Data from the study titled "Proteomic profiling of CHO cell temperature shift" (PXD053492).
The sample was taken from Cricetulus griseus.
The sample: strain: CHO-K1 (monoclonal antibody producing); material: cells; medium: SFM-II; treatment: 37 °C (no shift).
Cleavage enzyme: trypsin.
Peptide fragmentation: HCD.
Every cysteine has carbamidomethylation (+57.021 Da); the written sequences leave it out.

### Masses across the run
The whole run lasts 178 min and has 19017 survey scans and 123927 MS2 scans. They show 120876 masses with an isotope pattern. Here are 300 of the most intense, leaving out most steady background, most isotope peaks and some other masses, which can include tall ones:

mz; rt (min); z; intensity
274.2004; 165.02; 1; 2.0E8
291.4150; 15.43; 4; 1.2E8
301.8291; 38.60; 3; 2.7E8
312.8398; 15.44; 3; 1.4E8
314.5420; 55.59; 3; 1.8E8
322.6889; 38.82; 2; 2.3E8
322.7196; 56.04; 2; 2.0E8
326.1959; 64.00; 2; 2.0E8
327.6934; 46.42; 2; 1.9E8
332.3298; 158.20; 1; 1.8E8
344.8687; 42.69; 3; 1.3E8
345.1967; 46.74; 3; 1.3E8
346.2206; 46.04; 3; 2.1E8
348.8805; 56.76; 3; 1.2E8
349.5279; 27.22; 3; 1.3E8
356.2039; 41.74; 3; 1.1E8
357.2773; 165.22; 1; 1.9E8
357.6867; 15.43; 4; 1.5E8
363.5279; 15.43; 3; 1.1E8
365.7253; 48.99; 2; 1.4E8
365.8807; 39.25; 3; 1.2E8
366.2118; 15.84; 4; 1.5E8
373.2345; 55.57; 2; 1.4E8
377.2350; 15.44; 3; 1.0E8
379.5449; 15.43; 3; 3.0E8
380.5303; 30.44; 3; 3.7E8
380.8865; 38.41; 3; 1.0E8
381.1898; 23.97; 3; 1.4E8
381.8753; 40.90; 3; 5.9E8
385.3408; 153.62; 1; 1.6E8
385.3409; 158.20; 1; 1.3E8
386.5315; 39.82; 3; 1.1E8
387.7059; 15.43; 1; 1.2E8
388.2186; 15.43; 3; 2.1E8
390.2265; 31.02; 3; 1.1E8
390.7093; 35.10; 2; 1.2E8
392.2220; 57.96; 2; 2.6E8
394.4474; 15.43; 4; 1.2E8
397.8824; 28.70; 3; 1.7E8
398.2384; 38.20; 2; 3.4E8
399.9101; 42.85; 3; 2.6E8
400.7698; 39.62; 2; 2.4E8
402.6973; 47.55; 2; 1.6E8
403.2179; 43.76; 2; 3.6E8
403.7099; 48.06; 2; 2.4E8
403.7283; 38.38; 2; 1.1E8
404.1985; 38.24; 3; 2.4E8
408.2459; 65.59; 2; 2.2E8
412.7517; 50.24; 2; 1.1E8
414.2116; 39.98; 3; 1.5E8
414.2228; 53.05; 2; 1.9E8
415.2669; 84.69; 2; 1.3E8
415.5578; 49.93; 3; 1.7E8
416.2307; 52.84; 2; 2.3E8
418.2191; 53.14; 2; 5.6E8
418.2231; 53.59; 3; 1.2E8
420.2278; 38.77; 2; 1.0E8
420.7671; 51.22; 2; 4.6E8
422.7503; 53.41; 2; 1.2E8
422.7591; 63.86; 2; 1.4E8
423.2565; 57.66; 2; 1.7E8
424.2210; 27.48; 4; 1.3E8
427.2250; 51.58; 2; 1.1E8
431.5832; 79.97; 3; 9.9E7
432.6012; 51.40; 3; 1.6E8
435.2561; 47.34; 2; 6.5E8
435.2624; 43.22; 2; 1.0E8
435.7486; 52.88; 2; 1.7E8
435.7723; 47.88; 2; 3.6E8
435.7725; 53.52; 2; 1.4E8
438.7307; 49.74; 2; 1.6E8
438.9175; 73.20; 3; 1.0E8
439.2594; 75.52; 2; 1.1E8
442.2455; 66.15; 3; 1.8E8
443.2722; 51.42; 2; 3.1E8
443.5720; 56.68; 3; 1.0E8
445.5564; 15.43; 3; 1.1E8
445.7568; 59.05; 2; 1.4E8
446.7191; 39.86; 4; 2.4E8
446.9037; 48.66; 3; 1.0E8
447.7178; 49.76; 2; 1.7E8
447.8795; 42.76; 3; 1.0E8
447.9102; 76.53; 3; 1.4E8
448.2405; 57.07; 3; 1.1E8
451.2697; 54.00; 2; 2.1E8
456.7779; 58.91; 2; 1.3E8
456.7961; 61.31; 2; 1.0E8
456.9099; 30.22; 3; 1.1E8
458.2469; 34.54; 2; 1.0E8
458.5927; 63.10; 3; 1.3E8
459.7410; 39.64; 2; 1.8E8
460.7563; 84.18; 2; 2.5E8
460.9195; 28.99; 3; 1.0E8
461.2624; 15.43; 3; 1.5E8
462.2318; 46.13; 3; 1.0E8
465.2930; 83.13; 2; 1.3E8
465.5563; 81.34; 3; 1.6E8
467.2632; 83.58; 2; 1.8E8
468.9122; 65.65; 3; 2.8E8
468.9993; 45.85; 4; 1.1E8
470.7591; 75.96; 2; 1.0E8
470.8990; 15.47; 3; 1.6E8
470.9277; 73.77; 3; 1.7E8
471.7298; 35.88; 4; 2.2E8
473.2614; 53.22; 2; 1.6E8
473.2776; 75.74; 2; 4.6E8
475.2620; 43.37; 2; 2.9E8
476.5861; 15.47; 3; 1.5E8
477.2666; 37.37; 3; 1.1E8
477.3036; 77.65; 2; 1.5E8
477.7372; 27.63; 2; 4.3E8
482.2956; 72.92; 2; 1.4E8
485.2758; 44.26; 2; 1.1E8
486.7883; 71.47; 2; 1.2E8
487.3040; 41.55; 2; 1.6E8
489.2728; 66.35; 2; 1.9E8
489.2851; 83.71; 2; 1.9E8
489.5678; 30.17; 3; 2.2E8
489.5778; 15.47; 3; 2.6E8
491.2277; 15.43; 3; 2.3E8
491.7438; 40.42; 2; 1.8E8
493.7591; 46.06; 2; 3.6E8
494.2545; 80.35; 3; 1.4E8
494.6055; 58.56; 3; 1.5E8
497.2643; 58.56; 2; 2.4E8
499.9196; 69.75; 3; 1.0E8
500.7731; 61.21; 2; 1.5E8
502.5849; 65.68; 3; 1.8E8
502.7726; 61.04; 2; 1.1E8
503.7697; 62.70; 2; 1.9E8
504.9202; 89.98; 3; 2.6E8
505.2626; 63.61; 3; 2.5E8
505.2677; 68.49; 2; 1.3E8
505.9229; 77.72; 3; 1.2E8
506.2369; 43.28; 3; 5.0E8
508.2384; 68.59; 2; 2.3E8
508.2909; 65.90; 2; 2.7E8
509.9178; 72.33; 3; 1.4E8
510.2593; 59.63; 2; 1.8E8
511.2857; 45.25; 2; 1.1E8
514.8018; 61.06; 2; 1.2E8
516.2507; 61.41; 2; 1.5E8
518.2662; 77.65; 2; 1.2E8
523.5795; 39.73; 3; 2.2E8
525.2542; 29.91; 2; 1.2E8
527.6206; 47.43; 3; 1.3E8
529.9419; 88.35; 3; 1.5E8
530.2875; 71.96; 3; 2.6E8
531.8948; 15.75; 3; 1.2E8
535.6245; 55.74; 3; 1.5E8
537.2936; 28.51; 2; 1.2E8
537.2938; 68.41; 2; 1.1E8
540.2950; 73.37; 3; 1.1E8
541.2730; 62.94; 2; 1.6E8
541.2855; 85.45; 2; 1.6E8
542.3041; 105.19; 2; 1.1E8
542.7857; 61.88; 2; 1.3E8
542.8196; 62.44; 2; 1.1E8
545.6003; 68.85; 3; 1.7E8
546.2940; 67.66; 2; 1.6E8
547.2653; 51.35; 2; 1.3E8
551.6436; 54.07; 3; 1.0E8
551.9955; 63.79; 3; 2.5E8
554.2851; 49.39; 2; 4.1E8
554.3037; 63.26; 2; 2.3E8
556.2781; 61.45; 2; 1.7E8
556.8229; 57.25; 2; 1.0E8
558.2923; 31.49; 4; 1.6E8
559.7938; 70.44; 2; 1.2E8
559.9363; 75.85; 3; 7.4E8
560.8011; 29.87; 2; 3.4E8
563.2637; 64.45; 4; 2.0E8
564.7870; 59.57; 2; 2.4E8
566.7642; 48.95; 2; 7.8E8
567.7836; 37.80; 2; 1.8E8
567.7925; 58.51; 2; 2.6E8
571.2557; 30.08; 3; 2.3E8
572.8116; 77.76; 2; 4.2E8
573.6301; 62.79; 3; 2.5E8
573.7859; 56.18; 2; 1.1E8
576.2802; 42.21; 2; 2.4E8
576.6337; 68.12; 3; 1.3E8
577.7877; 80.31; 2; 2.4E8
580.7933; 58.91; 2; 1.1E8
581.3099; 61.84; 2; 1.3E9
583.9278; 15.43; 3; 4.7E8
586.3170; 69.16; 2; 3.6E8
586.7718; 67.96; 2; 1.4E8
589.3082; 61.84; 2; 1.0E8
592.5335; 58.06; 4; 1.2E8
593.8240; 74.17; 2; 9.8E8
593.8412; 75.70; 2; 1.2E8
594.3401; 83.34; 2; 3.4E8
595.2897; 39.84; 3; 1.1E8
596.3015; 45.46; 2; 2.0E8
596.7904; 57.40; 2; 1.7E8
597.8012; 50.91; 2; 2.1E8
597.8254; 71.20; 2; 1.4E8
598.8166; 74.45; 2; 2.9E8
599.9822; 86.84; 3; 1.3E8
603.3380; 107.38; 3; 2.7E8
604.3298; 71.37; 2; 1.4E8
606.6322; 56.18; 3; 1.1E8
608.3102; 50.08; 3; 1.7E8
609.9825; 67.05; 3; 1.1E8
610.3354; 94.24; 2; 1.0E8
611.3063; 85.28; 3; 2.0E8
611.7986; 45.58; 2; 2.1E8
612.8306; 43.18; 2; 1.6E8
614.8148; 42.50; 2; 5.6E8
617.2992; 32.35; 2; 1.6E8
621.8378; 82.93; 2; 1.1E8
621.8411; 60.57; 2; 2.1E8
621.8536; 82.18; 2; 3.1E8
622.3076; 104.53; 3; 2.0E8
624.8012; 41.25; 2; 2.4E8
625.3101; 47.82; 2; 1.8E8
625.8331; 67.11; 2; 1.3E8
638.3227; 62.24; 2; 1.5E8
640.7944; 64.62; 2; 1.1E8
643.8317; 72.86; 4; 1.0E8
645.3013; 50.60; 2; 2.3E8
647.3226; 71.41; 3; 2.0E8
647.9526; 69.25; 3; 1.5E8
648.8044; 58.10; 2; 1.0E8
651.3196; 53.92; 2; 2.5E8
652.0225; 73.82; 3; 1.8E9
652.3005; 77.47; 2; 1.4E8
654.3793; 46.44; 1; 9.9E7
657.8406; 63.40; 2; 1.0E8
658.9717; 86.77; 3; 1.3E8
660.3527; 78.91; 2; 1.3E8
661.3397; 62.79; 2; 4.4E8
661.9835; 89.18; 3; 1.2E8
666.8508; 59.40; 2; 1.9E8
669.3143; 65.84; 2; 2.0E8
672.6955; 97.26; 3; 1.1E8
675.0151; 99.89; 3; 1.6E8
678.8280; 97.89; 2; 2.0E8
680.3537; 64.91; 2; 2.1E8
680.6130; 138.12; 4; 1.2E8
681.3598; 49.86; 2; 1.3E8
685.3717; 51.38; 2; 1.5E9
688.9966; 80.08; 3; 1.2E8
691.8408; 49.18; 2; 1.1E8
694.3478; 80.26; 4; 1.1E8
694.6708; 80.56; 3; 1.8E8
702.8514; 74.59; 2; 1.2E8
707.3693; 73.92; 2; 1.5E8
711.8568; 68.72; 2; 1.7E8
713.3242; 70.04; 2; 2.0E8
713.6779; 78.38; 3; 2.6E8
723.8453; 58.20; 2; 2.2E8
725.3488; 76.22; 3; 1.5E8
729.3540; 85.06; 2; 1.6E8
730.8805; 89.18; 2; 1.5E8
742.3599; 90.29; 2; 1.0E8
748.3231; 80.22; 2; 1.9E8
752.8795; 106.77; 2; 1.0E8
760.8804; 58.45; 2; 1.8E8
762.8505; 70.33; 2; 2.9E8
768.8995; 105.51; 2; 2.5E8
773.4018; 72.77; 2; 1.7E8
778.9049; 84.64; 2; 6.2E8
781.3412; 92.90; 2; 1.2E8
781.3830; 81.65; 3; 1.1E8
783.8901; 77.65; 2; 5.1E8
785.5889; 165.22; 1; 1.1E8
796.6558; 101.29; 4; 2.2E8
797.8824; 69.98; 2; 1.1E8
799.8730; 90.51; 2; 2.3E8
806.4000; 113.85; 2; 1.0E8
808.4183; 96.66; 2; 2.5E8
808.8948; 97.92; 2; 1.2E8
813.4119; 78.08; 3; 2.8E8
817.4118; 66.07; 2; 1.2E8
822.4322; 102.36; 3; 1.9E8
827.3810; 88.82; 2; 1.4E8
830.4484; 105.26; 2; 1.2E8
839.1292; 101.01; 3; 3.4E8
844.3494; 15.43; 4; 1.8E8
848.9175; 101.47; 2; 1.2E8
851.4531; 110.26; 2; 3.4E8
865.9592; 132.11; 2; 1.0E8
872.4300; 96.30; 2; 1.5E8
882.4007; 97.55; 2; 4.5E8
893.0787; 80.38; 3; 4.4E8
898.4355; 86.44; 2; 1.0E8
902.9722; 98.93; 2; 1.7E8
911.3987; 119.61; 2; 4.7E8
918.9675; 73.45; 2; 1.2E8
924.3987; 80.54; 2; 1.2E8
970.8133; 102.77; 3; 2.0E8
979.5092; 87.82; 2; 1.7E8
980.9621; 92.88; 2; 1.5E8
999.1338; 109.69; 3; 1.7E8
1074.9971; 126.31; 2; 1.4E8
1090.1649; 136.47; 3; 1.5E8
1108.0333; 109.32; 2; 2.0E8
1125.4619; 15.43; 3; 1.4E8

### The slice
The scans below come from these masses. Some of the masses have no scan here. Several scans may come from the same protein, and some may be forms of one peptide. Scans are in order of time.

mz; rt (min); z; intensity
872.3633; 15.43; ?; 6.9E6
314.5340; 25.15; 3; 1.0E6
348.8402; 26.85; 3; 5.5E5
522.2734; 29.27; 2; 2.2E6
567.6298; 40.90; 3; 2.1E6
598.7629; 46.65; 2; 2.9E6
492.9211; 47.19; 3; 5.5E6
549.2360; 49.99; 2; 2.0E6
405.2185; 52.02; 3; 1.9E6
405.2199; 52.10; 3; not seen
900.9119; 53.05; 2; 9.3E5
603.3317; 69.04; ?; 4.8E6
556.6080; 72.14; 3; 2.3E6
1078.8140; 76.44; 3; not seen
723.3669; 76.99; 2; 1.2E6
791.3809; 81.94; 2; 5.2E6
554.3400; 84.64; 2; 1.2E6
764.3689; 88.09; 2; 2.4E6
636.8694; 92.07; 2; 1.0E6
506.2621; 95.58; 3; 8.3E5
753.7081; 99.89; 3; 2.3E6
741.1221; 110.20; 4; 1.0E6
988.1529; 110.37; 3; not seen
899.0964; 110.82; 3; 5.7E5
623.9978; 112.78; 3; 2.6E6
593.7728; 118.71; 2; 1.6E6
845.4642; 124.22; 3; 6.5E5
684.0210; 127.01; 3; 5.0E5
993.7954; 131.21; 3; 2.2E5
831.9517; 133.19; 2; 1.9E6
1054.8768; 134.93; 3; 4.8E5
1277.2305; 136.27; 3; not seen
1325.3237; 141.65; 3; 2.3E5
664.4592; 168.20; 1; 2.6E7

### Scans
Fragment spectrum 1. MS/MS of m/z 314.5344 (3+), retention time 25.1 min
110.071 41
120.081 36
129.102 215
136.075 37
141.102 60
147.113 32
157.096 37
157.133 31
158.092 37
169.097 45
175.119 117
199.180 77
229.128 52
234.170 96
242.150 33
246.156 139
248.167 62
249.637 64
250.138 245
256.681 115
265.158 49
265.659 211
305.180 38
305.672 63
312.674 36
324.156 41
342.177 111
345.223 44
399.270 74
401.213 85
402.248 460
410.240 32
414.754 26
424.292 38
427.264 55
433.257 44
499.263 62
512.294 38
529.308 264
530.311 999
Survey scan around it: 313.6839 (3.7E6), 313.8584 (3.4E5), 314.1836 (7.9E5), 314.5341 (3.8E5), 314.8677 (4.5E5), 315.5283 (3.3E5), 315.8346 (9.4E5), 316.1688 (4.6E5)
Identified fragments: y1 = 175.119; y2 = 246.156; y3 = 345.223; y4 = 402.248; y8^2+ = 414.754; b4 = 427.264; y1-NH3 = 158.092; y2-NH3 = 229.128; b4-NH3 = 410.240; a4 = 399.270; AIG internal = 242.150
Peptide matches:
1) IKNAIGVAR (prob. 0.99)

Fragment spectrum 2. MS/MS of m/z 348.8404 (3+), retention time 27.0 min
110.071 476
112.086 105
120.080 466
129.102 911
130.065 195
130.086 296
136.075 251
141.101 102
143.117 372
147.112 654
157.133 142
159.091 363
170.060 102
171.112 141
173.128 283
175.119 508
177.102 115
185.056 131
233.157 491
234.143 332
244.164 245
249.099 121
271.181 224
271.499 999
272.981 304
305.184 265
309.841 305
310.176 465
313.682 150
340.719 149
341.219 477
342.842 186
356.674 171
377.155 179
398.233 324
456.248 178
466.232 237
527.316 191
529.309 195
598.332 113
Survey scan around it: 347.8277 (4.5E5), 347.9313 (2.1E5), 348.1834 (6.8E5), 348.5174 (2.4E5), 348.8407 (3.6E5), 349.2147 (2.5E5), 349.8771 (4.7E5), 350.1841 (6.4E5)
Identified fragments: y1 = 147.112; y2 = 234.143; y3 = 305.184; y1-H2O = 129.102; y1-NH3 = 130.086; a2 = 173.128; precursor-H2O^3+ = 342.842; immonium H = 110.071; immonium W = 159.091
Peptide matches:
1) SLHSEWASK (prob. 0.90)

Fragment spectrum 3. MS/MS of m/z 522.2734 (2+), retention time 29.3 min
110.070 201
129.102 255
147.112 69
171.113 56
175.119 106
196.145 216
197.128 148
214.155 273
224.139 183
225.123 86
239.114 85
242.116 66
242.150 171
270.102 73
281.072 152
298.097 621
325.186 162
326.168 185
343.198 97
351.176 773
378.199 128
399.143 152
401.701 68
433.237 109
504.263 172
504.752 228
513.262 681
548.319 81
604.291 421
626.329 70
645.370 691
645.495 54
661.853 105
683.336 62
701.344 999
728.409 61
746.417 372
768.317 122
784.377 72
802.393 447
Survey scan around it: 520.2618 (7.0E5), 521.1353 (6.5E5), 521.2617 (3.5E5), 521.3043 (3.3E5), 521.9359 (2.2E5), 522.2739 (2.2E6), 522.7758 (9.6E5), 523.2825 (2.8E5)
Identified fragments: y1 = 147.112; y4 = 378.199; y6 = 604.291; y7 = 701.344; y7^2+ = 351.176; y8 = 802.393; y8^2+ = 401.701; b2 = 242.150; b3 = 343.198; y1-H2O = 129.102; y7-H2O = 683.336; y8-H2O = 784.377; b2-H2O = 224.139; b2-NH3 = 225.123; b3-H2O = 325.186; b3-NH3 = 326.168; a2 = 214.155; precursor-H2O^2+ = 513.262
Peptide matches:
1) QLTPPEGSSK (prob. 0.90)

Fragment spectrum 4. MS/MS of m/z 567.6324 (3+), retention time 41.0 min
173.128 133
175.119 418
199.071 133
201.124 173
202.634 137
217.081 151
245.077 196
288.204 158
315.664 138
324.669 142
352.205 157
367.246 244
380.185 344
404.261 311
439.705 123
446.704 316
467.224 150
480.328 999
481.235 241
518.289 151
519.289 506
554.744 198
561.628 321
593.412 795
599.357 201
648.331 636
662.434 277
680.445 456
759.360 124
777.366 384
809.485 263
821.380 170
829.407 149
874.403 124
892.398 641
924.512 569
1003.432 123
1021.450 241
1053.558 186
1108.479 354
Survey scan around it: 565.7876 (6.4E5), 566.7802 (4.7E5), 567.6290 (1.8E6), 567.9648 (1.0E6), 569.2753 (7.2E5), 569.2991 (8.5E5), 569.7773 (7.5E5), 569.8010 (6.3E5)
Identified fragments: y1 = 175.119; y3 = 404.261; y3^2+ = 202.634; y4 = 519.289; y5 = 648.331; y5^2+ = 324.669; y6 = 777.366; y7 = 892.398; y7^2+ = 446.704; y8 = 1021.450; y9 = 1108.479; y9^2+ = 554.744; b3 = 367.246; b4 = 480.328; b5 = 593.412; b6 = 680.445; b7 = 809.485; b8 = 924.512; b9 = 1053.558; y5-H2O^2+ = 315.664; y6-H2O = 759.360; y6-H2O^2+ = 380.185; y8-H2O = 1003.432; b5-H2O^2+ = 288.204; b6-H2O = 662.434; precursor-H2O^3+ = 561.628; LS-CO internal = 173.128; SE-H2O internal = 199.071; LS internal = 201.124; SE internal = 217.081; ED internal = 245.077
Peptide matches:
1) RPLLLSEDEEDTKR (prob. 0.99)

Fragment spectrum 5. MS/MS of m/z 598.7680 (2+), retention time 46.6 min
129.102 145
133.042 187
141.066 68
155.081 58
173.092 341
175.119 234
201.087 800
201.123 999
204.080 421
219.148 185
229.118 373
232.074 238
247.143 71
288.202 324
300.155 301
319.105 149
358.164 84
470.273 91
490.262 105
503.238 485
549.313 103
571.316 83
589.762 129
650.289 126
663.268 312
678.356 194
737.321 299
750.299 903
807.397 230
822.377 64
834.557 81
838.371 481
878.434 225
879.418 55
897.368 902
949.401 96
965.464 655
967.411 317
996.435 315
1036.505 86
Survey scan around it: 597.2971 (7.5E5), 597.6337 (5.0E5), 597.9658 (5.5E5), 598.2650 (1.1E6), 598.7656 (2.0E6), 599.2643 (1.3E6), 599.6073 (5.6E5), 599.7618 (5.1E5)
Identified fragments: y1 = 175.119; y4 = 549.313; y5 = 678.356; y6 = 807.397; y7 = 878.434; y8 = 965.464; y9 = 1036.505; b2 = 232.074; b3 = 319.105; a1 = 133.042; a2 = 204.080; precursor-H2O^2+ = 589.762
Peptide matches:
1) CASAEEFVQR (prob. 0.99)
Likely interfering peptide: AEVFSCPACR (2+, m/z 598.76): b2 = 201.087; b3 = 300.155; y4 = 503.238; y5 = 663.268; y6 = 750.299; y7 = 897.368; y8 = 996.435

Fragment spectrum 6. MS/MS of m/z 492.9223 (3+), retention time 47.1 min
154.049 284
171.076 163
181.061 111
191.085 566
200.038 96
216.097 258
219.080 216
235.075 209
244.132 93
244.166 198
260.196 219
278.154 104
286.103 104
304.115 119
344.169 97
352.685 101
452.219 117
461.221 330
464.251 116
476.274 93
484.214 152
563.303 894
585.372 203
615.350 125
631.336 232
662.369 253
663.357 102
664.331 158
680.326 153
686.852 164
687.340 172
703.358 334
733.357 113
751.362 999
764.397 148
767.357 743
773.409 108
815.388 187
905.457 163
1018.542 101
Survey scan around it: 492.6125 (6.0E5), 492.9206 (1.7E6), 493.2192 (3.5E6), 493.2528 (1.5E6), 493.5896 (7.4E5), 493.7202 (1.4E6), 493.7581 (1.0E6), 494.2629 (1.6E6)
Identified fragments: y2 = 260.196; y4 = 476.274; y5 = 563.303; y6 = 662.369; y8 = 905.457; y9 = 1018.542; y11^2+ = 631.336; b2 = 216.097; b6^2+ = 344.169; b7 = 815.388; y7-NH3 = 773.409; y12-NH3^2+ = 686.852; SSE-H2O internal = 286.103; SSE internal = 304.115
Peptide matches:
1) SQDKLDQVSSEIK (prob. 0.99)

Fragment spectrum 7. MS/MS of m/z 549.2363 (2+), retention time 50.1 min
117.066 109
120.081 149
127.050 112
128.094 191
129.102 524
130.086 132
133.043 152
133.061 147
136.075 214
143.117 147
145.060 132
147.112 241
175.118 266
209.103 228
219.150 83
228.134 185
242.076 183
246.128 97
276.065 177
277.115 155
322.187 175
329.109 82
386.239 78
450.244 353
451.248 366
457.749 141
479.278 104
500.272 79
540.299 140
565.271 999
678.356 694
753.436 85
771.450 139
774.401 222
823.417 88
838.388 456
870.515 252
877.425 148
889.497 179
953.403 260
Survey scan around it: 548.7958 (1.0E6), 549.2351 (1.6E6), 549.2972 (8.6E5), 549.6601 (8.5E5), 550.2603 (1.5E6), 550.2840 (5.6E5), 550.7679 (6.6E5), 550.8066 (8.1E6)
Identified fragments: y1 = 175.118; y2 = 322.187; y3 = 450.244; y4 = 565.271; y5 = 678.356; y6 = 838.388; y7 = 953.403; b2 = 145.060; b2-H2O = 127.050; b3-H2O = 242.076; a2 = 117.066; DC internal = 276.065; immonium F = 120.081; immonium C(cam) = 133.043
Peptide matches:
1) GSDCIDQFR (prob. 0.99)

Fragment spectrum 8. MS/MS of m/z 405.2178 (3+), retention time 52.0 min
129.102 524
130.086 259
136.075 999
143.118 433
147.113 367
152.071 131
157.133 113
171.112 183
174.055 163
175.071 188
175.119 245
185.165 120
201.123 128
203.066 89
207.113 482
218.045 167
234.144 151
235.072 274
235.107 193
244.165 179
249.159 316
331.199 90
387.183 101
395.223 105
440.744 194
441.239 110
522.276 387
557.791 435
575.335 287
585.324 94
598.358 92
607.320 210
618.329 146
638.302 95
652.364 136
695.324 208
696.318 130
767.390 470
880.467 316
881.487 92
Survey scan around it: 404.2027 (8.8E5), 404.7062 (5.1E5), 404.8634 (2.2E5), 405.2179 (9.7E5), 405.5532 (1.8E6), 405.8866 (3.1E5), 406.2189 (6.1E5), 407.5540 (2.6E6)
Identified fragments: y1 = 147.113; y3 = 395.223; y5 = 652.364; y6 = 767.390; y7 = 880.467; y7^2+ = 440.744; y8^2+ = 522.276; y9^2+ = 557.791; b2 = 171.112; y1-H2O = 129.102; y1-NH3 = 130.086; a2 = 143.118; precursor^2+ = 607.320; AY-CO internal = 207.113; AY internal = 235.107; immonium Y = 136.075
Peptide matches:
1) VAYLDKEFTK (prob. 0.99)

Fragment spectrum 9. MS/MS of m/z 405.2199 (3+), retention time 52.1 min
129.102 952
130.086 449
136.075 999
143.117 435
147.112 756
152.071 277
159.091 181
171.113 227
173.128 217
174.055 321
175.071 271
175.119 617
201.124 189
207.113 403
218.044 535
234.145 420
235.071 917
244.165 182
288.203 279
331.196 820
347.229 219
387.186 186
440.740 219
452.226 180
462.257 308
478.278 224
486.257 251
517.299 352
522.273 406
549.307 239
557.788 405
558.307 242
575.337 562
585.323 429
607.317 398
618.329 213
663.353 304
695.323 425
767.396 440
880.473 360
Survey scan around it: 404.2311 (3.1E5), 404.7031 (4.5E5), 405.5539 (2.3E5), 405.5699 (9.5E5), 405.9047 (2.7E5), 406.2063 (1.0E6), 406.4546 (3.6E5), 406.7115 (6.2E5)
The same precursor as scan 8 and at about the same time. Shared peaks include that scan's b2, y1, y6, y7, y7^2+, y8^2+ and y9^2+.
Identified fragments: y1 = 147.112; y6 = 767.396; y7 = 880.473; y7^2+ = 440.740; y8^2+ = 522.273; y9^2+ = 557.788; b2 = 171.113; y1-H2O = 129.102; y1-NH3 = 130.086; a2 = 143.117; LDKE internal = 486.257; immonium Y = 136.075
Peptide matches:
1) VAYLDKEFTK (prob. 0.99)

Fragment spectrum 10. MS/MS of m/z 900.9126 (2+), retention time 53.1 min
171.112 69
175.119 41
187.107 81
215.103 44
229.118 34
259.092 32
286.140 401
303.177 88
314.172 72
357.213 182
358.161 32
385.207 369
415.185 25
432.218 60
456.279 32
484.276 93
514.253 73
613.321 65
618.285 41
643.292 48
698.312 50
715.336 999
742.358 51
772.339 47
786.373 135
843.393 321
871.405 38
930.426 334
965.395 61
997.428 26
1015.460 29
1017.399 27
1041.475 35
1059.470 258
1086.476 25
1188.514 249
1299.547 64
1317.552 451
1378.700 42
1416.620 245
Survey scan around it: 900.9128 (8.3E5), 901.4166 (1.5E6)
Identified fragments: y1 = 175.119; y2 = 303.177; y3 = 432.218; y5 = 618.285; y6 = 715.336; y7 = 786.373; y8 = 843.393; y9 = 930.426; y10 = 1059.470; y11 = 1188.514; y12 = 1317.552; y13 = 1416.620; b2 = 171.112; b3 = 286.140; b4 = 385.207; b5 = 484.276; b6 = 613.321; b7 = 742.358; b8 = 871.405; b10 = 1015.460; y6-NH3 = 698.312; y12-H2O = 1299.547; a4 = 357.213; a5 = 456.279; VD-CO internal = 187.107; VD internal = 215.103; VE internal = 229.118; EE internal = 259.092; VDV internal = 314.172; VEE internal = 358.161
Peptide matches:
1) AVDVVEEESGAPGEEQR (prob. 0.99)

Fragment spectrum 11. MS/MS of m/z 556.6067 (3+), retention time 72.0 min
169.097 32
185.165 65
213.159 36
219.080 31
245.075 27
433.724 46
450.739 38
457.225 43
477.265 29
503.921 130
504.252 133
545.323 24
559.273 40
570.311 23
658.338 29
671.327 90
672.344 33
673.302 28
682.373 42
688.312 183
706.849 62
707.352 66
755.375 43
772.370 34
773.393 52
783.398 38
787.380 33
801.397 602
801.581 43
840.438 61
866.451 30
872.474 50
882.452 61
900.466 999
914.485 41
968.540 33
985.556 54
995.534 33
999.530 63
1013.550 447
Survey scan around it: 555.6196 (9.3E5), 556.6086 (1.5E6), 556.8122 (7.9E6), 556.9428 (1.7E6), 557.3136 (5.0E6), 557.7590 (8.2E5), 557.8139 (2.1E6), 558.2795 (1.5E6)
Identified fragments: y4 = 545.323; y5 = 682.373; y7 = 840.438; y8^2+ = 477.265; y10^2+ = 570.311; y12^2+ = 671.327; y13^2+ = 706.849; y14^2+ = 755.375; y14^3+ = 503.921; y14^3+ isotope = 504.252; y13^2+ isotope = 707.352
Peptide matches:
1) SAPADSADLSAHLWAR (prob. 0.90)

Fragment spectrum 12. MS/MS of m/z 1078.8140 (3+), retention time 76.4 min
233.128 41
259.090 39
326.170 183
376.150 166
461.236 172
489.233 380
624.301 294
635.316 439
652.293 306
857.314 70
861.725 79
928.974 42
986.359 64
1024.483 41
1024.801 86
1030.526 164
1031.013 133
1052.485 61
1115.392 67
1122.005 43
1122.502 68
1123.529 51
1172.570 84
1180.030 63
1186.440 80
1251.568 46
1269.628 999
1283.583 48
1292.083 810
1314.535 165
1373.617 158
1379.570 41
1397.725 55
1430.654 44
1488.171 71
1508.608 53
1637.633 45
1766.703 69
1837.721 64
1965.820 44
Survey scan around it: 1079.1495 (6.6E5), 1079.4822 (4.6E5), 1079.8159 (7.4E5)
Identified fragments: y11 = 1172.570; y12 = 1269.628; y12^2+ = 635.316; y13 = 1397.725; y20^2+ = 1122.005; y23^2+ = 1292.083; y24^2+ = 1373.617; b3 = 376.150; b4 = 489.233; b5 = 652.293; b11 = 1379.570; b12 = 1508.608; b13 = 1637.633; b14 = 1766.703; b15 = 1837.721; b16 = 1965.820; y23-NH3^2+ = 1283.583; b22-NH3^2+ = 1314.535; a2 = 233.128; a4 = 461.236; a5 = 624.301; EE internal = 259.090; PDL internal = 326.170; y20^2+ isotope = 1122.502
Peptide matches:
1) YPDLYPQDEEEEEEAKPPEQVEETAAAK (prob. 0.90)

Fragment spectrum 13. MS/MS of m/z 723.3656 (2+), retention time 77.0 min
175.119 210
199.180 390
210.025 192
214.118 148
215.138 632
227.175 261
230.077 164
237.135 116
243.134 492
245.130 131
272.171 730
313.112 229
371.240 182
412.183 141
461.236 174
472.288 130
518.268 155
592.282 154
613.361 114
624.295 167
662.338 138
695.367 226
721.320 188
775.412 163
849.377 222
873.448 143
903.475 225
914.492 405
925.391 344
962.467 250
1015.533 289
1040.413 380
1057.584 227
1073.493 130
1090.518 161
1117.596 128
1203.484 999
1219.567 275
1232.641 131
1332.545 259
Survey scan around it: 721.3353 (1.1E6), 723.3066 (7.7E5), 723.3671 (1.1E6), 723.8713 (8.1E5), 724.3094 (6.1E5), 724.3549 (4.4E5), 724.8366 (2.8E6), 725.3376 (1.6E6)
Identified fragments: y4 = 461.236; y5 = 592.282; y6 = 721.320; y7 = 849.377; y8 = 962.467; y9 = 1090.518; y10 = 1219.567; b2 = 227.175; y9-NH3 = 1073.493; a2 = 199.180
Peptide matches:
1) LLEQLQEMGQEK (prob. 0.99)

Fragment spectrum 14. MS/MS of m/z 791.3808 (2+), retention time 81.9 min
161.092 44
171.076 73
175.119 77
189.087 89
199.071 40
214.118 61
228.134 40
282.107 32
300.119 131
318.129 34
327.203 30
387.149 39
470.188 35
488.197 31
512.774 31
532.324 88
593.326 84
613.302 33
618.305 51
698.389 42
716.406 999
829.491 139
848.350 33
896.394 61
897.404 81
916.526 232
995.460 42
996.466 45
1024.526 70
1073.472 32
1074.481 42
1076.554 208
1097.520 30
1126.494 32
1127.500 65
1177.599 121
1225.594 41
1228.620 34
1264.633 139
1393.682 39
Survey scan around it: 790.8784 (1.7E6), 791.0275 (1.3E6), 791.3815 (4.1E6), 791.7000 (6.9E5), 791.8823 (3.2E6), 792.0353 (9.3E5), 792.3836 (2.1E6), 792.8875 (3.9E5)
Identified fragments: y1 = 175.119; y4 = 532.324; y6 = 716.406; y7 = 829.491; y8 = 916.526; y9 = 1076.554; y10 = 1177.599; y11 = 1264.633; y12 = 1393.682; b2 = 189.087; b3 = 318.129; b2-H2O = 171.076; b3-H2O = 300.119; b4-H2O = 387.149; b5-H2O = 488.197; b8-H2O = 848.350; a2 = 161.092
Peptide matches:
1) TSESTCSLPSPFLR (prob. 0.99)

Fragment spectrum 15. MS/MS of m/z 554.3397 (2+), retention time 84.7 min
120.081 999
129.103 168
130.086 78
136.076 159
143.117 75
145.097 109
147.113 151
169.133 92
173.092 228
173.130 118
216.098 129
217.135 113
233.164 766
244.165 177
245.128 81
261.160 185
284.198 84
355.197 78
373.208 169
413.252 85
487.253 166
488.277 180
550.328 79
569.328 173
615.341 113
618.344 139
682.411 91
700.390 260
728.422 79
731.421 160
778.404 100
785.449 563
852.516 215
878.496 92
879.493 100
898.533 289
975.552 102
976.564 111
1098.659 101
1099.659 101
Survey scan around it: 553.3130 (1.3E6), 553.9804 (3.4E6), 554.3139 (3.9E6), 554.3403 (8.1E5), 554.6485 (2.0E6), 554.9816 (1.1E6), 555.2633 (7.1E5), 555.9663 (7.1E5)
Identified fragments: y1 = 147.113; y2 = 244.165; y5 = 569.328; y6 = 682.411; y8 = 852.516; y1-H2O = 129.103; y1-NH3 = 130.086
Peptide matches:
1) AAIGLIPEVPK (prob. 0.85)
2) other (prob. 0.15)

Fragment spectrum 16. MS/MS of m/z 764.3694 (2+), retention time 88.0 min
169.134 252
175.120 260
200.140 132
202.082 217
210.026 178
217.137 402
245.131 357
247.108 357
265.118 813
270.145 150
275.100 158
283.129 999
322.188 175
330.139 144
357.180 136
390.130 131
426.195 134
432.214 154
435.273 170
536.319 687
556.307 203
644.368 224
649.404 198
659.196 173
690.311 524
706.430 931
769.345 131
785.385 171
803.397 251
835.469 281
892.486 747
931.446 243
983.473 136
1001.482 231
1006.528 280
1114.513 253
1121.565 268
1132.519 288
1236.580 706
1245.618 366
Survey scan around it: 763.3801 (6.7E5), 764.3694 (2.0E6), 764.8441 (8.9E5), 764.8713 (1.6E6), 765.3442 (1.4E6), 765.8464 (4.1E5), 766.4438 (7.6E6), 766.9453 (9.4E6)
Identified fragments: y2 = 283.129; b2 = 245.131; b6 = 690.311; b7 = 803.397; b8 = 931.446; b10 = 1132.519; b11 = 1245.618; y2-H2O = 265.118; b7-H2O = 785.385; b10-H2O = 1114.513; a2 = 217.137; QSN internal = 330.139
Peptide matches:
1) LMTTNEIQSNIYT (prob. 0.99)

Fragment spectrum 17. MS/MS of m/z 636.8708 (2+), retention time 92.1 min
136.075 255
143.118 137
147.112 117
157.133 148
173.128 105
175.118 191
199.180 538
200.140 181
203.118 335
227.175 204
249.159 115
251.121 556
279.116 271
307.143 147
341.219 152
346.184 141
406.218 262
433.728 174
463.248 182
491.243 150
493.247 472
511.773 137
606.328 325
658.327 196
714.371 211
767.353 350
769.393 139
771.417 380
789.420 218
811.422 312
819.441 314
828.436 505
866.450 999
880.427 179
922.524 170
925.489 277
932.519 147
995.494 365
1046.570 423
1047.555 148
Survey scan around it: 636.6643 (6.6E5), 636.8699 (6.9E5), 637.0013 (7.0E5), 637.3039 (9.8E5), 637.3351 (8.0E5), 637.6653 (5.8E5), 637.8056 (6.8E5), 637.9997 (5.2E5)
Identified fragments: y1 = 147.112; y2 = 307.143; y3 = 406.218; y4 = 493.247; y5 = 606.328; y7 = 819.441; y8 = 932.519; y9 = 1046.570; b2 = 227.175; b3 = 341.219; a2 = 199.180
Peptide matches:
1) LININVLSVCK (prob. 0.99)

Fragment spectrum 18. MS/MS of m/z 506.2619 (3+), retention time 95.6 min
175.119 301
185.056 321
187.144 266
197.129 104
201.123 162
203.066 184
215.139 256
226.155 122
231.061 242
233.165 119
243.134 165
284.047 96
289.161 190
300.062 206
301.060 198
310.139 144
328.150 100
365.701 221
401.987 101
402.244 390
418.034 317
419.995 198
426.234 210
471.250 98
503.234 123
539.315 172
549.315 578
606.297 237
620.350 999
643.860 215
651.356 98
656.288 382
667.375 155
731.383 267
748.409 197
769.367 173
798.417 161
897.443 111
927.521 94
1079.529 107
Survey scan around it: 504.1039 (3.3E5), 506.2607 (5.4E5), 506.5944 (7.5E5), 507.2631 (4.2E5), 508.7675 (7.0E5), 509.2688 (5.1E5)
Identified fragments: y1 = 175.119; y2 = 289.161; y3 = 402.244; y4 = 549.315; y5 = 620.350; y6 = 748.409; y11^2+ = 643.860; b2 = 231.061; b6 = 656.288; b7 = 769.367; b8 = 897.443; y6-NH3 = 731.383; b11-NH3^2+ = 606.297; a2 = 203.066; PK internal = 226.155; PKEA internal = 426.234; PKEAL internal = 539.315; PKEALQ internal = 667.375
Peptide matches:
1) DDPKEALQAFLNR (prob. 0.99)

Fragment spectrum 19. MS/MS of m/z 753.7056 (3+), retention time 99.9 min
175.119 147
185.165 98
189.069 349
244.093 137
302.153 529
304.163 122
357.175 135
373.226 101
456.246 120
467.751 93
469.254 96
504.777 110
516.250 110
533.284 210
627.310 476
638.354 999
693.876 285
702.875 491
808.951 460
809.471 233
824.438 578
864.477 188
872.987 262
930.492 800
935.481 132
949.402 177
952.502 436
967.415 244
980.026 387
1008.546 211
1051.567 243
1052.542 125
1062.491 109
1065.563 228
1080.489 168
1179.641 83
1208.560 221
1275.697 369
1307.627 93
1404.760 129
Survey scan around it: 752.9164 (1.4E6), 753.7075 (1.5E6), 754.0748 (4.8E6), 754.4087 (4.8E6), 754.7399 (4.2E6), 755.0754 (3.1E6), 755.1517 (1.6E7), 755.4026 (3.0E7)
Identified fragments: y1 = 175.119; y3 = 469.254; y7 = 824.438; y8 = 952.502; y9 = 1051.567; y10 = 1179.641; b9 = 967.415; b10 = 1080.489; b11 = 1208.560; b12 = 1307.627; y8-NH3 = 935.481; y11-NH3 = 1275.697; y11-NH3^2+ = 638.354; b9-H2O = 949.402; b10-H2O = 1062.491
Peptide matches:
1) [Acetyl]-ASVDQHEGTIQVQGQGLFFR (prob. 0.90)
Likely interfering peptide: MGLVDQLVEPLGPGVKPPEER (3+, m/z 754.07): b2 = 189.069; b3 = 302.153; y2 = 304.163; b5 = 516.250; y5 = 627.310; y9 = 1008.546; y13 = 1404.760

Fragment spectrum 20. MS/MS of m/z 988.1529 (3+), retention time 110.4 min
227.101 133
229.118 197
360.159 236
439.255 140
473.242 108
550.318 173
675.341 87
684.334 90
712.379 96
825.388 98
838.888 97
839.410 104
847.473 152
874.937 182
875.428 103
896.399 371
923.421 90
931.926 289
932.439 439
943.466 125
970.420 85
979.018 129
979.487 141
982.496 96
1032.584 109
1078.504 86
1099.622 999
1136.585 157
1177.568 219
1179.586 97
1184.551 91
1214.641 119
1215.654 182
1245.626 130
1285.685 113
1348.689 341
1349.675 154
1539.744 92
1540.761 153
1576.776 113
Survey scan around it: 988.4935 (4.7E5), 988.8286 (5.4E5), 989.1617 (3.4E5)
Identified fragments: y9 = 1099.622; y9^2+ = 550.318; y10 = 1214.641; y11 = 1285.685; y19^2+ = 1136.585; y21^2+ = 1245.626; b2 = 229.118; b3 = 360.159; b4 = 473.242; b10 = 1184.551; b16^2+ = 932.439; b16-H2O^2+ = 923.421; precursor-NH3^3+ = 982.496
Peptide matches:
1) DLMLMSHLQDN[Deamidated]IQHADPPVQILYNR (prob. 0.30)
2) DLMLMSHLQDNIQ[Deamidated]HADPPVQILYNR (prob. 0.25)
3) other (prob. 0.45)
Localization is not certain.

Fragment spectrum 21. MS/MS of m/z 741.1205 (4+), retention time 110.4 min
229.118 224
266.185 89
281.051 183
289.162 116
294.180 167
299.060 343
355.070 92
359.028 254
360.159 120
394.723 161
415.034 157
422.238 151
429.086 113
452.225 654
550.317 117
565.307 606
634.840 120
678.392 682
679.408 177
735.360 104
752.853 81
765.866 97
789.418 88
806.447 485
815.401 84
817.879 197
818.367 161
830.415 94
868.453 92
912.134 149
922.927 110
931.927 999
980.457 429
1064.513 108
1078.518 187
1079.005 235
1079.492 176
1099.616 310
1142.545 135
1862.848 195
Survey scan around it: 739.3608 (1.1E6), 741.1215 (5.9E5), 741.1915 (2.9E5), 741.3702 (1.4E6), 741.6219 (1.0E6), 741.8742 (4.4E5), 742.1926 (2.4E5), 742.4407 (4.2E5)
Identified fragments: y2 = 289.162; y3 = 452.225; y4 = 565.307; y5 = 678.392; y6 = 806.447; y9 = 1099.616; y9^2+ = 550.317; y21^3+ = 830.415; b2 = 229.118; b3 = 360.159; b16 = 1862.848; b16^2+ = 931.927; b17^2+ = 980.457; b19^2+ = 1078.518; b20^2+ = 1142.545; y6-NH3 = 789.418; y11-NH3^2+ = 634.840; b16-H2O^2+ = 922.927; PPV internal = 294.180; PPVQ internal = 422.238
Peptide matches:
1) DLMLMSHLQDNIQHADPPVQILYNR (prob. 0.90)

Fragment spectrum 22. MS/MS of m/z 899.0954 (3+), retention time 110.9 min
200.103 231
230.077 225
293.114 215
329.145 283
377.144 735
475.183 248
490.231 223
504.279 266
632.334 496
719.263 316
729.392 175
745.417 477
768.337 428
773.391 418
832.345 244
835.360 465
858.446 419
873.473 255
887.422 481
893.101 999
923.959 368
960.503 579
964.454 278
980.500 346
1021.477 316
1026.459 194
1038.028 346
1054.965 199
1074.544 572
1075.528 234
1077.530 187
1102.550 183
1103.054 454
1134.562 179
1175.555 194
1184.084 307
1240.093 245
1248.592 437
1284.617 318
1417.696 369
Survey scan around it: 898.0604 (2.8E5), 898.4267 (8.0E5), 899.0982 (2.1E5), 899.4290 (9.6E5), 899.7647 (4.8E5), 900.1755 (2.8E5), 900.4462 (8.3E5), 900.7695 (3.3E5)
Identified fragments: y4 = 504.279; y5 = 632.334; y6 = 745.417; y7 = 873.473; y8 = 960.503; y9 = 1074.544; y12 = 1417.696; y13^2+ = 773.391; y15^2+ = 858.446; y16^2+ = 923.959; y17^2+ = 980.500; y18^2+ = 1038.028; y19^2+ = 1102.550; y20^2+ = 1184.084; y21^2+ = 1248.592; b2 = 200.103; b3 = 329.145; y20-NH3^2+ = 1175.555; y21-NH3^2+ = 1240.093; b4-NH3 = 475.183; b6-NH3 = 719.263; b7-NH3 = 832.345; precursor-H2O^3+ = 893.101; EY internal = 293.114; y19^2+ isotope = 1103.054
Peptide matches:
1) QAEYEDLMGLKDDLNSQLQESLR (prob. 0.99)

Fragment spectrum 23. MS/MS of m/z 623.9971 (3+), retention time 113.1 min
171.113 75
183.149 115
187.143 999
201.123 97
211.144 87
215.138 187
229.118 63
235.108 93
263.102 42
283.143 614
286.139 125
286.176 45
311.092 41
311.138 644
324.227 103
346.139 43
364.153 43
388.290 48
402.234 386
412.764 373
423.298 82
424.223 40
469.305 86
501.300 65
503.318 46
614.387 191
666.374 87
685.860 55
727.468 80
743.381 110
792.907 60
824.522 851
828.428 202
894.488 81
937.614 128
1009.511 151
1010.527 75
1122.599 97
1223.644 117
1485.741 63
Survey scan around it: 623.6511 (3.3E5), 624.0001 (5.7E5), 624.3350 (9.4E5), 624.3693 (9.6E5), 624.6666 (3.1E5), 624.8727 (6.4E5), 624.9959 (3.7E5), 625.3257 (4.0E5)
Identified fragments: y3 = 388.290; y4 = 503.318; y5 = 666.374; y7 = 894.488; y8 = 1009.511; y9 = 1122.599; y10 = 1223.644; y11^2+ = 685.860; y12 = 1485.741; y12^2+ = 743.381; y13^2+ = 792.907; y14^2+ = 828.428; b2 = 215.138; b3 = 286.176; a2 = 187.143; AVD internal = 286.139
Peptide matches:
1) TIAVDFTLDDIYDKIK (prob. 0.99)
Likely interfering peptide: FYLPILVPSAK (2+, m/z 624.37): b2 = 311.138; y4 = 402.234; b3 = 424.223; y5 = 501.300; y6 = 614.387; y7 = 727.468; y8 = 824.522

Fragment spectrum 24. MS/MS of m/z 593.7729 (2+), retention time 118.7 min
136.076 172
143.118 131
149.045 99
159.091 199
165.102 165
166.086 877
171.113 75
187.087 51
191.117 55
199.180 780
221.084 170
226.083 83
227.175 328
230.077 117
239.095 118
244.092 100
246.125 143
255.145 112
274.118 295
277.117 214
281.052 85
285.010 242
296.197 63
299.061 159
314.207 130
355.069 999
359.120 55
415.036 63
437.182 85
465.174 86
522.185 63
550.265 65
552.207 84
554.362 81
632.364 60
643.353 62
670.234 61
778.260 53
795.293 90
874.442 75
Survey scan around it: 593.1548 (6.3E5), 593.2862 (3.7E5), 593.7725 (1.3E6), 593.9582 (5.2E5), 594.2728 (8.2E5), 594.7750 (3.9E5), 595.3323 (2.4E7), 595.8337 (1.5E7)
Identified fragments: y1 = 166.086; b2 = 274.118; b3 = 437.182; b4 = 550.265; a2 = 246.125; immonium Y = 136.076
Peptide matches:
1) ICYIESAPSF (prob. 0.90)

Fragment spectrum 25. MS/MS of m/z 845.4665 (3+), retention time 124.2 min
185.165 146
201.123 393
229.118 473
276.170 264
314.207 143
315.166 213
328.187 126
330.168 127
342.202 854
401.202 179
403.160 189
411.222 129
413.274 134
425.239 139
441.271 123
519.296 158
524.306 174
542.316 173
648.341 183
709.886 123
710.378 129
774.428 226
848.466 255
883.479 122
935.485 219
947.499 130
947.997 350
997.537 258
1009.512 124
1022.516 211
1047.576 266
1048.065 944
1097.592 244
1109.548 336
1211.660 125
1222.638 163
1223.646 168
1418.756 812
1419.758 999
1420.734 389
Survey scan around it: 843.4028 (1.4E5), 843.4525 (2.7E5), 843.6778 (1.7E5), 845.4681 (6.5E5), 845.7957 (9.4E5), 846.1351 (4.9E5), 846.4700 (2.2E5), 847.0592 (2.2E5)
Identified fragments: y4 = 519.296; y5 = 648.341; y8 = 935.485; y9 = 1022.516; y10 = 1109.548; y11 = 1222.638; y13 = 1418.756; y13^2+ = 709.886; y17^2+ = 947.499; b2 = 229.118; b3 = 342.202; b4 = 441.271; b5 = 542.316; b5-H2O = 524.306; a2 = 201.123; a3 = 314.207; a4 = 413.274; FK internal = 276.170; DLV internal = 328.187; TVE internal = 330.168; TVEA internal = 401.202; y11 isotope = 1223.646; y13 isotope = 1419.758
Peptide matches:
1) LDLVTVEAFKPVLSSSSLECLVK (prob. 0.90)

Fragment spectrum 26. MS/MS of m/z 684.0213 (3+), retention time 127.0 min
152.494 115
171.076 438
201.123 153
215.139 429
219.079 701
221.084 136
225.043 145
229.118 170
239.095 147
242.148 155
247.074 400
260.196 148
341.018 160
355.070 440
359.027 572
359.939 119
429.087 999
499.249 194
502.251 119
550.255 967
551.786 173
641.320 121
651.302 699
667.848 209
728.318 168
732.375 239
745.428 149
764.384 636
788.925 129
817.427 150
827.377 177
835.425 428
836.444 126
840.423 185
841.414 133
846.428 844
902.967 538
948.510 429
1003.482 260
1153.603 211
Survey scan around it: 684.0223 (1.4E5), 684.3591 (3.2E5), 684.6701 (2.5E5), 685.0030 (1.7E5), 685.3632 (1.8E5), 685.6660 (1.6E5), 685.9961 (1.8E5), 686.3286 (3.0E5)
Identified fragments: y6 = 550.255; y7 = 651.302; y8 = 764.384; y9 = 835.425; y10 = 948.510; b5 = 499.249; b7 = 641.320; b9 = 840.423; b10 = 1003.482; y15-NH3^2+ = 732.375
Peptide matches:
1) ADLQAAAAQYVLALTGSSSGR (prob. 0.90)

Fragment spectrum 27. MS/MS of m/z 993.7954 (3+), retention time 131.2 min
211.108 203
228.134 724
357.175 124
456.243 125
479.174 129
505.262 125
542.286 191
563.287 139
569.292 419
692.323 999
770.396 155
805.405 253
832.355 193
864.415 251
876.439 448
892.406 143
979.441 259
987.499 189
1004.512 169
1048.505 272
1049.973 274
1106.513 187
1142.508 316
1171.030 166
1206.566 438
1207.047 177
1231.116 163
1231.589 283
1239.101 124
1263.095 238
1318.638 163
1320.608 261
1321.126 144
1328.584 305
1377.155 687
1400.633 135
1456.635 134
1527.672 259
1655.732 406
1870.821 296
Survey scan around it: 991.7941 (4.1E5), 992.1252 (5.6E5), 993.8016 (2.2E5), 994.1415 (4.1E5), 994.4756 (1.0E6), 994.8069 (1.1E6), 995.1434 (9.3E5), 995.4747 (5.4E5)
Identified fragments: y10 = 1048.505; y14 = 1318.638; b6 = 569.292; b15 = 1400.633
Peptide matches:
1) VGDSPIPGAGAYAEDM[Oxidation]IGAAAATGDGDILMR picked at isotope +1 (prob. 0.40)
2) VGDSPIPGAGAYAEDMIGAAAATGDGDILM[Oxidation]R picked at isotope +1 (prob. 0.15)
3) other (prob. 0.45)
Localization is not certain.

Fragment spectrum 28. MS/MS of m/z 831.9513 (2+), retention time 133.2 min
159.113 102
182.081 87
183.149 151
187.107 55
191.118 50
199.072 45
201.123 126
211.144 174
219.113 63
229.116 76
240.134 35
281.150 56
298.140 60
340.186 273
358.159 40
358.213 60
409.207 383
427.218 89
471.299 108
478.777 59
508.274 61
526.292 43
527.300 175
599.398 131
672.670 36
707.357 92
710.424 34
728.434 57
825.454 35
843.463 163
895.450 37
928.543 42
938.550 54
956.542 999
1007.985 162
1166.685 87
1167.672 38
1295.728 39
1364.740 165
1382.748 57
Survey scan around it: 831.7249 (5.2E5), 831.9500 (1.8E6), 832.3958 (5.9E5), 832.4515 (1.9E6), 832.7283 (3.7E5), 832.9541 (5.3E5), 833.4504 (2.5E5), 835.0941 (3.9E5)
Identified fragments: y1 = 182.081; y2 = 281.150; y6 = 707.357; b2 = 229.116; b3 = 358.159; b7 = 843.463; b8 = 956.542; b8^2+ = 478.777; b9^2+ = 527.300; b10 = 1166.685; b11 = 1295.728; b12 = 1382.748; b7-H2O = 825.454; b8-H2O = 938.550; b12-H2O = 1364.740; a2 = 201.123; a8 = 928.543; SV-CO internal = 159.113; LP-CO internal = 183.149; SV internal = 187.107; LP internal = 211.144; PIE internal = 340.186; PFL internal = 358.213; PIES internal = 427.218; PFLL internal = 471.299
Peptide matches:
1) DLEKPFLLPIESVY (prob. 0.99)

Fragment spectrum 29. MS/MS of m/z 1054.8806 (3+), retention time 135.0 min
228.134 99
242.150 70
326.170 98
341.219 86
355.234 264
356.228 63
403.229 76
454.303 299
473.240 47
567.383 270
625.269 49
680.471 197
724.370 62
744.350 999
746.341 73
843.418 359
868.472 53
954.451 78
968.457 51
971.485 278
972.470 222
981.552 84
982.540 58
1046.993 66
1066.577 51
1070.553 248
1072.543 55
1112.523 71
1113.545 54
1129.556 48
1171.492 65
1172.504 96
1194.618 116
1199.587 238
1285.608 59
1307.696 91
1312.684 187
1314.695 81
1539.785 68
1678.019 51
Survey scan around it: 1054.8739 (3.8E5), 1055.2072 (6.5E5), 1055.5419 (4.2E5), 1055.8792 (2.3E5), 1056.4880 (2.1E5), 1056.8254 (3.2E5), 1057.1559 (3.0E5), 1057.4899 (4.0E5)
Identified fragments: y3 = 403.229; y6 = 744.350; y7 = 843.418; y8 = 971.485; y9 = 1070.553; y10 = 1199.587; y11 = 1312.684; y13 = 1539.785; b3 = 355.234; b4 = 454.303; b5 = 567.383; b6 = 680.471; b9 = 981.552; y8-NH3 = 954.451; QV internal = 228.134; IQ internal = 242.150; PEV internal = 326.170; IQV internal = 341.219
Peptide matches:
1) LIQVLIGDEPEVGMENLLEVQVPEDVER (prob. 0.90)

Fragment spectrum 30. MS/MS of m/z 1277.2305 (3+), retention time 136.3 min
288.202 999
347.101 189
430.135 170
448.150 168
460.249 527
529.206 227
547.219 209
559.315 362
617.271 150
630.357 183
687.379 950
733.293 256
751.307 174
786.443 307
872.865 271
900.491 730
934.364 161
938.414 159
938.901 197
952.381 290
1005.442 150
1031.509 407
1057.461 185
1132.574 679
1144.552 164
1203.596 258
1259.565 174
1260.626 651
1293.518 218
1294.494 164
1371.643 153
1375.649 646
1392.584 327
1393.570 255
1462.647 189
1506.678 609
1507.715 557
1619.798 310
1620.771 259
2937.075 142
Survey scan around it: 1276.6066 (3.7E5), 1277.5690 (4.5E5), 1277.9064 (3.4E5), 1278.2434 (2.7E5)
Identified fragments: y2 = 288.202; y4 = 460.249; y5 = 559.315; y6 = 630.357; y7 = 687.379; y8 = 786.443; y9 = 900.491; y11 = 1132.574; y12 = 1203.596; y13 = 1260.626; y14 = 1375.649; y15 = 1506.678; y16 = 1619.798; b3 = 347.101; b4 = 448.150; b5 = 547.219; b7 = 751.307; b10 = 952.381; b13 = 1293.518; b14 = 1392.584; b4-H2O = 430.135; b5-H2O = 529.206; b7-H2O = 733.293; b10-H2O = 934.364
Peptide matches:
1) CEGTVGFGGSPDEVGETTLDAMIMDGATMNVGAVGDLR (prob. 0.99)

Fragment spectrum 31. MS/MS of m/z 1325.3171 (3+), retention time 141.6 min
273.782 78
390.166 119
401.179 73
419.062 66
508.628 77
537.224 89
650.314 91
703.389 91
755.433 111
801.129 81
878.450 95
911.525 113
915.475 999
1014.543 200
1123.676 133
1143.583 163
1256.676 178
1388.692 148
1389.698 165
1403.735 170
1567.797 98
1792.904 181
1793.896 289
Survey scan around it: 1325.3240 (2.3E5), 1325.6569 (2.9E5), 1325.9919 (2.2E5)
Identified fragments: y6 = 703.389; y8 = 915.475; y9 = 1014.543; y10 = 1143.583; y11 = 1256.676; y12 = 1403.735; y15 = 1792.904; b8 = 755.433; b10 = 911.525; b12 = 1123.676; EYP internal = 390.166; PEYFL internal = 650.314; y15 isotope = 1793.896
Peptide matches:
1) TGLAGLEIGVLVNN[Deamidated]VGMSYEYPEYFLEVPDLDNTIK (prob. 0.40)
2) TGLAGLEIGVLVN[Deamidated]NVGMSYEYPEYFLEVPDLDNTIK (prob. 0.35)
3) TGLAGLEIGVLVNNVGMSYEYPEYFLEVPDLDNTIK picked at isotope +1 (prob. 0.15)
A deamidated peptide is hard to tell from a heavier isotope of the unmodified one.

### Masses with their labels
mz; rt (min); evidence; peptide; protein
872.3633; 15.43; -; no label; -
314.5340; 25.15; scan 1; IKNAIGVAR; Aga
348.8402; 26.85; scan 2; SLHSEWASK; Aga
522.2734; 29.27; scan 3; QLTPPEGSSK; Eukaryotic translation initiation factor 3 subunit C (A0A9J7FLA0)
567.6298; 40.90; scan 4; RPLLLSEDEEDTKR; Eukaryotic translation initiation factor 3 subunit C (A0A9J7FLA0)
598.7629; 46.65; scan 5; CASAEEFVQR; Dhx16
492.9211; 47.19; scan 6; SQDKLDQVSSEIK; Hsd17b12
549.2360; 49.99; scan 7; GSDCIDQFR; Mitochondrial intermembrane space import and assembly protein 40 (A0A8C2MEM5)
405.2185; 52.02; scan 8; VAYLDKEFTK; Gripap1
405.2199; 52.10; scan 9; VAYLDKEFTK; Gripap1
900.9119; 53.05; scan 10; AVDVVEEESGAPGEEQR; Dhx16
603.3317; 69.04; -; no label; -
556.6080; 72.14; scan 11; SAPADSADLSAHLWAR; Nt5dc2
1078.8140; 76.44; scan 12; YPDLYPQDEEEEEEAKPPEQVEETAAAK; Mitochondrial intermembrane space import and assembly protein 40 (A0A8C2MEM5)
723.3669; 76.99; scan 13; LLEQLQEMGQEK; Gripap1
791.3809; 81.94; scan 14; TSESTCSLPSPFLR; Psmg1
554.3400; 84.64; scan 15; AAIGLIPEVPK; VPS35 endosomal protein-sorting factor-like (A0A8C2MYP2)
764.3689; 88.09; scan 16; LMTTNEIQSNIYT; Psmg1
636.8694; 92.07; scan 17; LININVLSVCK; Hsd17b12
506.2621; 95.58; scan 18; DDPKEALQAFLNR; Dehydrogenase/reductase SDR family member 6 (A0A8C2LM12)
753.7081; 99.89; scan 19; [Acetyl]-ASVDQHEGTIQVQGQGLFFR; Abhd14b
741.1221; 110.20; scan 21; DLMLMSHLQDNIQHADPPVQILYNR; Eukaryotic translation initiation factor 3 subunit C (A0A9J7FLA0)
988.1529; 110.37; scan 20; DLMLMSHLQDN[Deamidated]IQHADPPVQILYNR (only a guess); Eukaryotic translation initiation factor 3 subunit C (A0A9J7FLA0), if the peptide is right
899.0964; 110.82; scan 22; QAEYEDLMGLKDDLNSQLQESLR; Gripap1
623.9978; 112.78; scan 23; TIAVDFTLDDIYDKIK; Hsd17b12
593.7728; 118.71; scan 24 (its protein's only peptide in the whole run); ICYIESAPSF; Prolactin-7D1-like (A0A9J7JL73) (rests on one peptide)
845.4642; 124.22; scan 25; LDLVTVEAFKPVLSSSSLECLVK; Psmg1
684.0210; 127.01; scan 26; ADLQAAAAQYVLALTGSSSGR; Hgh1
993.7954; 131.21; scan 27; VGDSPIPGAGAYAEDM[Oxidation]IGAAAATGDGDILMR picked at isotope +1 (only a guess); Aga, if the peptide is right
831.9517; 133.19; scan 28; DLEKPFLLPIESVY; Elongation factor Tu (A0A061IAR7)
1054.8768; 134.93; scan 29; LIQVLIGDEPEVGMENLLEVQVPEDVER; Hgh1
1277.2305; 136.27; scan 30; CEGTVGFGGSPDEVGETTLDAMIMDGATMNVGAVGDLR; Aga
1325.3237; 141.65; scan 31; TGLAGLEIGVLVNN[Deamidated]VGMSYEYPEYFLEVPDLDNTIK (uncertain); Hsd17b12
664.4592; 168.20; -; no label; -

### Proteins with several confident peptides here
- Scans 1, 2 and 30: 3 peptides of N(4)-(Beta-N-acetylglucosaminyl)-L-asparaginase (Aga, G3HGM6). These scans cover residues 70-107, 109-117 and 154-162 of its 346 residues. Scan 27 may belong here too.
- Scans 3, 4 and 21: 3 peptides of Eukaryotic translation initiation factor 3 subunit C (LOC100754077, A0A9J7FLA0). These scans cover residues 34-47, 525-534 and 590-614 of its 916 residues. Scan 20 may belong here too.
- Scans 5 and 10: 2 peptides of Pre-mRNA-splicing factor ATP-dependent RNA helicase DHX16 (Dhx16, A0A8C2LR22). These scans cover residues 37-46 and 314-330 of its 1045 residues.
- Scans 6, 17, 23 and 31: 4 peptides of Very-long-chain 3-oxoacyl-CoA reductase (Hsd17b12, G3HWX8). These scans cover residues 83-95, 104-155 and 157-167 of its 312 residues.
- Scans 7 and 12: 2 peptides of Mitochondrial intermembrane space import and assembly protein 40 (LOC113834404, A0A8C2MEM5). These scans cover residues 84-92 and 101-128 of its 139 residues.
- Scans 8, 9, 13 and 22: 3 peptides of GRIP1-associated protein 1 isoform X1 (Gripap1, A0A9J7GLM9). These scans cover residues 61-70, 397-419 and 424-435 of its 864 residues.
- Scans 14, 16 and 25: 3 peptides of Proteasome assembly chaperone 1 (Psmg1, G3I054). These scans cover residues 178-191, 243-265 and 277-289 of its 289 residues.
- Scans 26 and 29: 2 peptides of Protein HGH1 homolog (Hgh1, A0A3L7I2W2). These scans cover residues 40-60 and 341-368 of its 393 residues.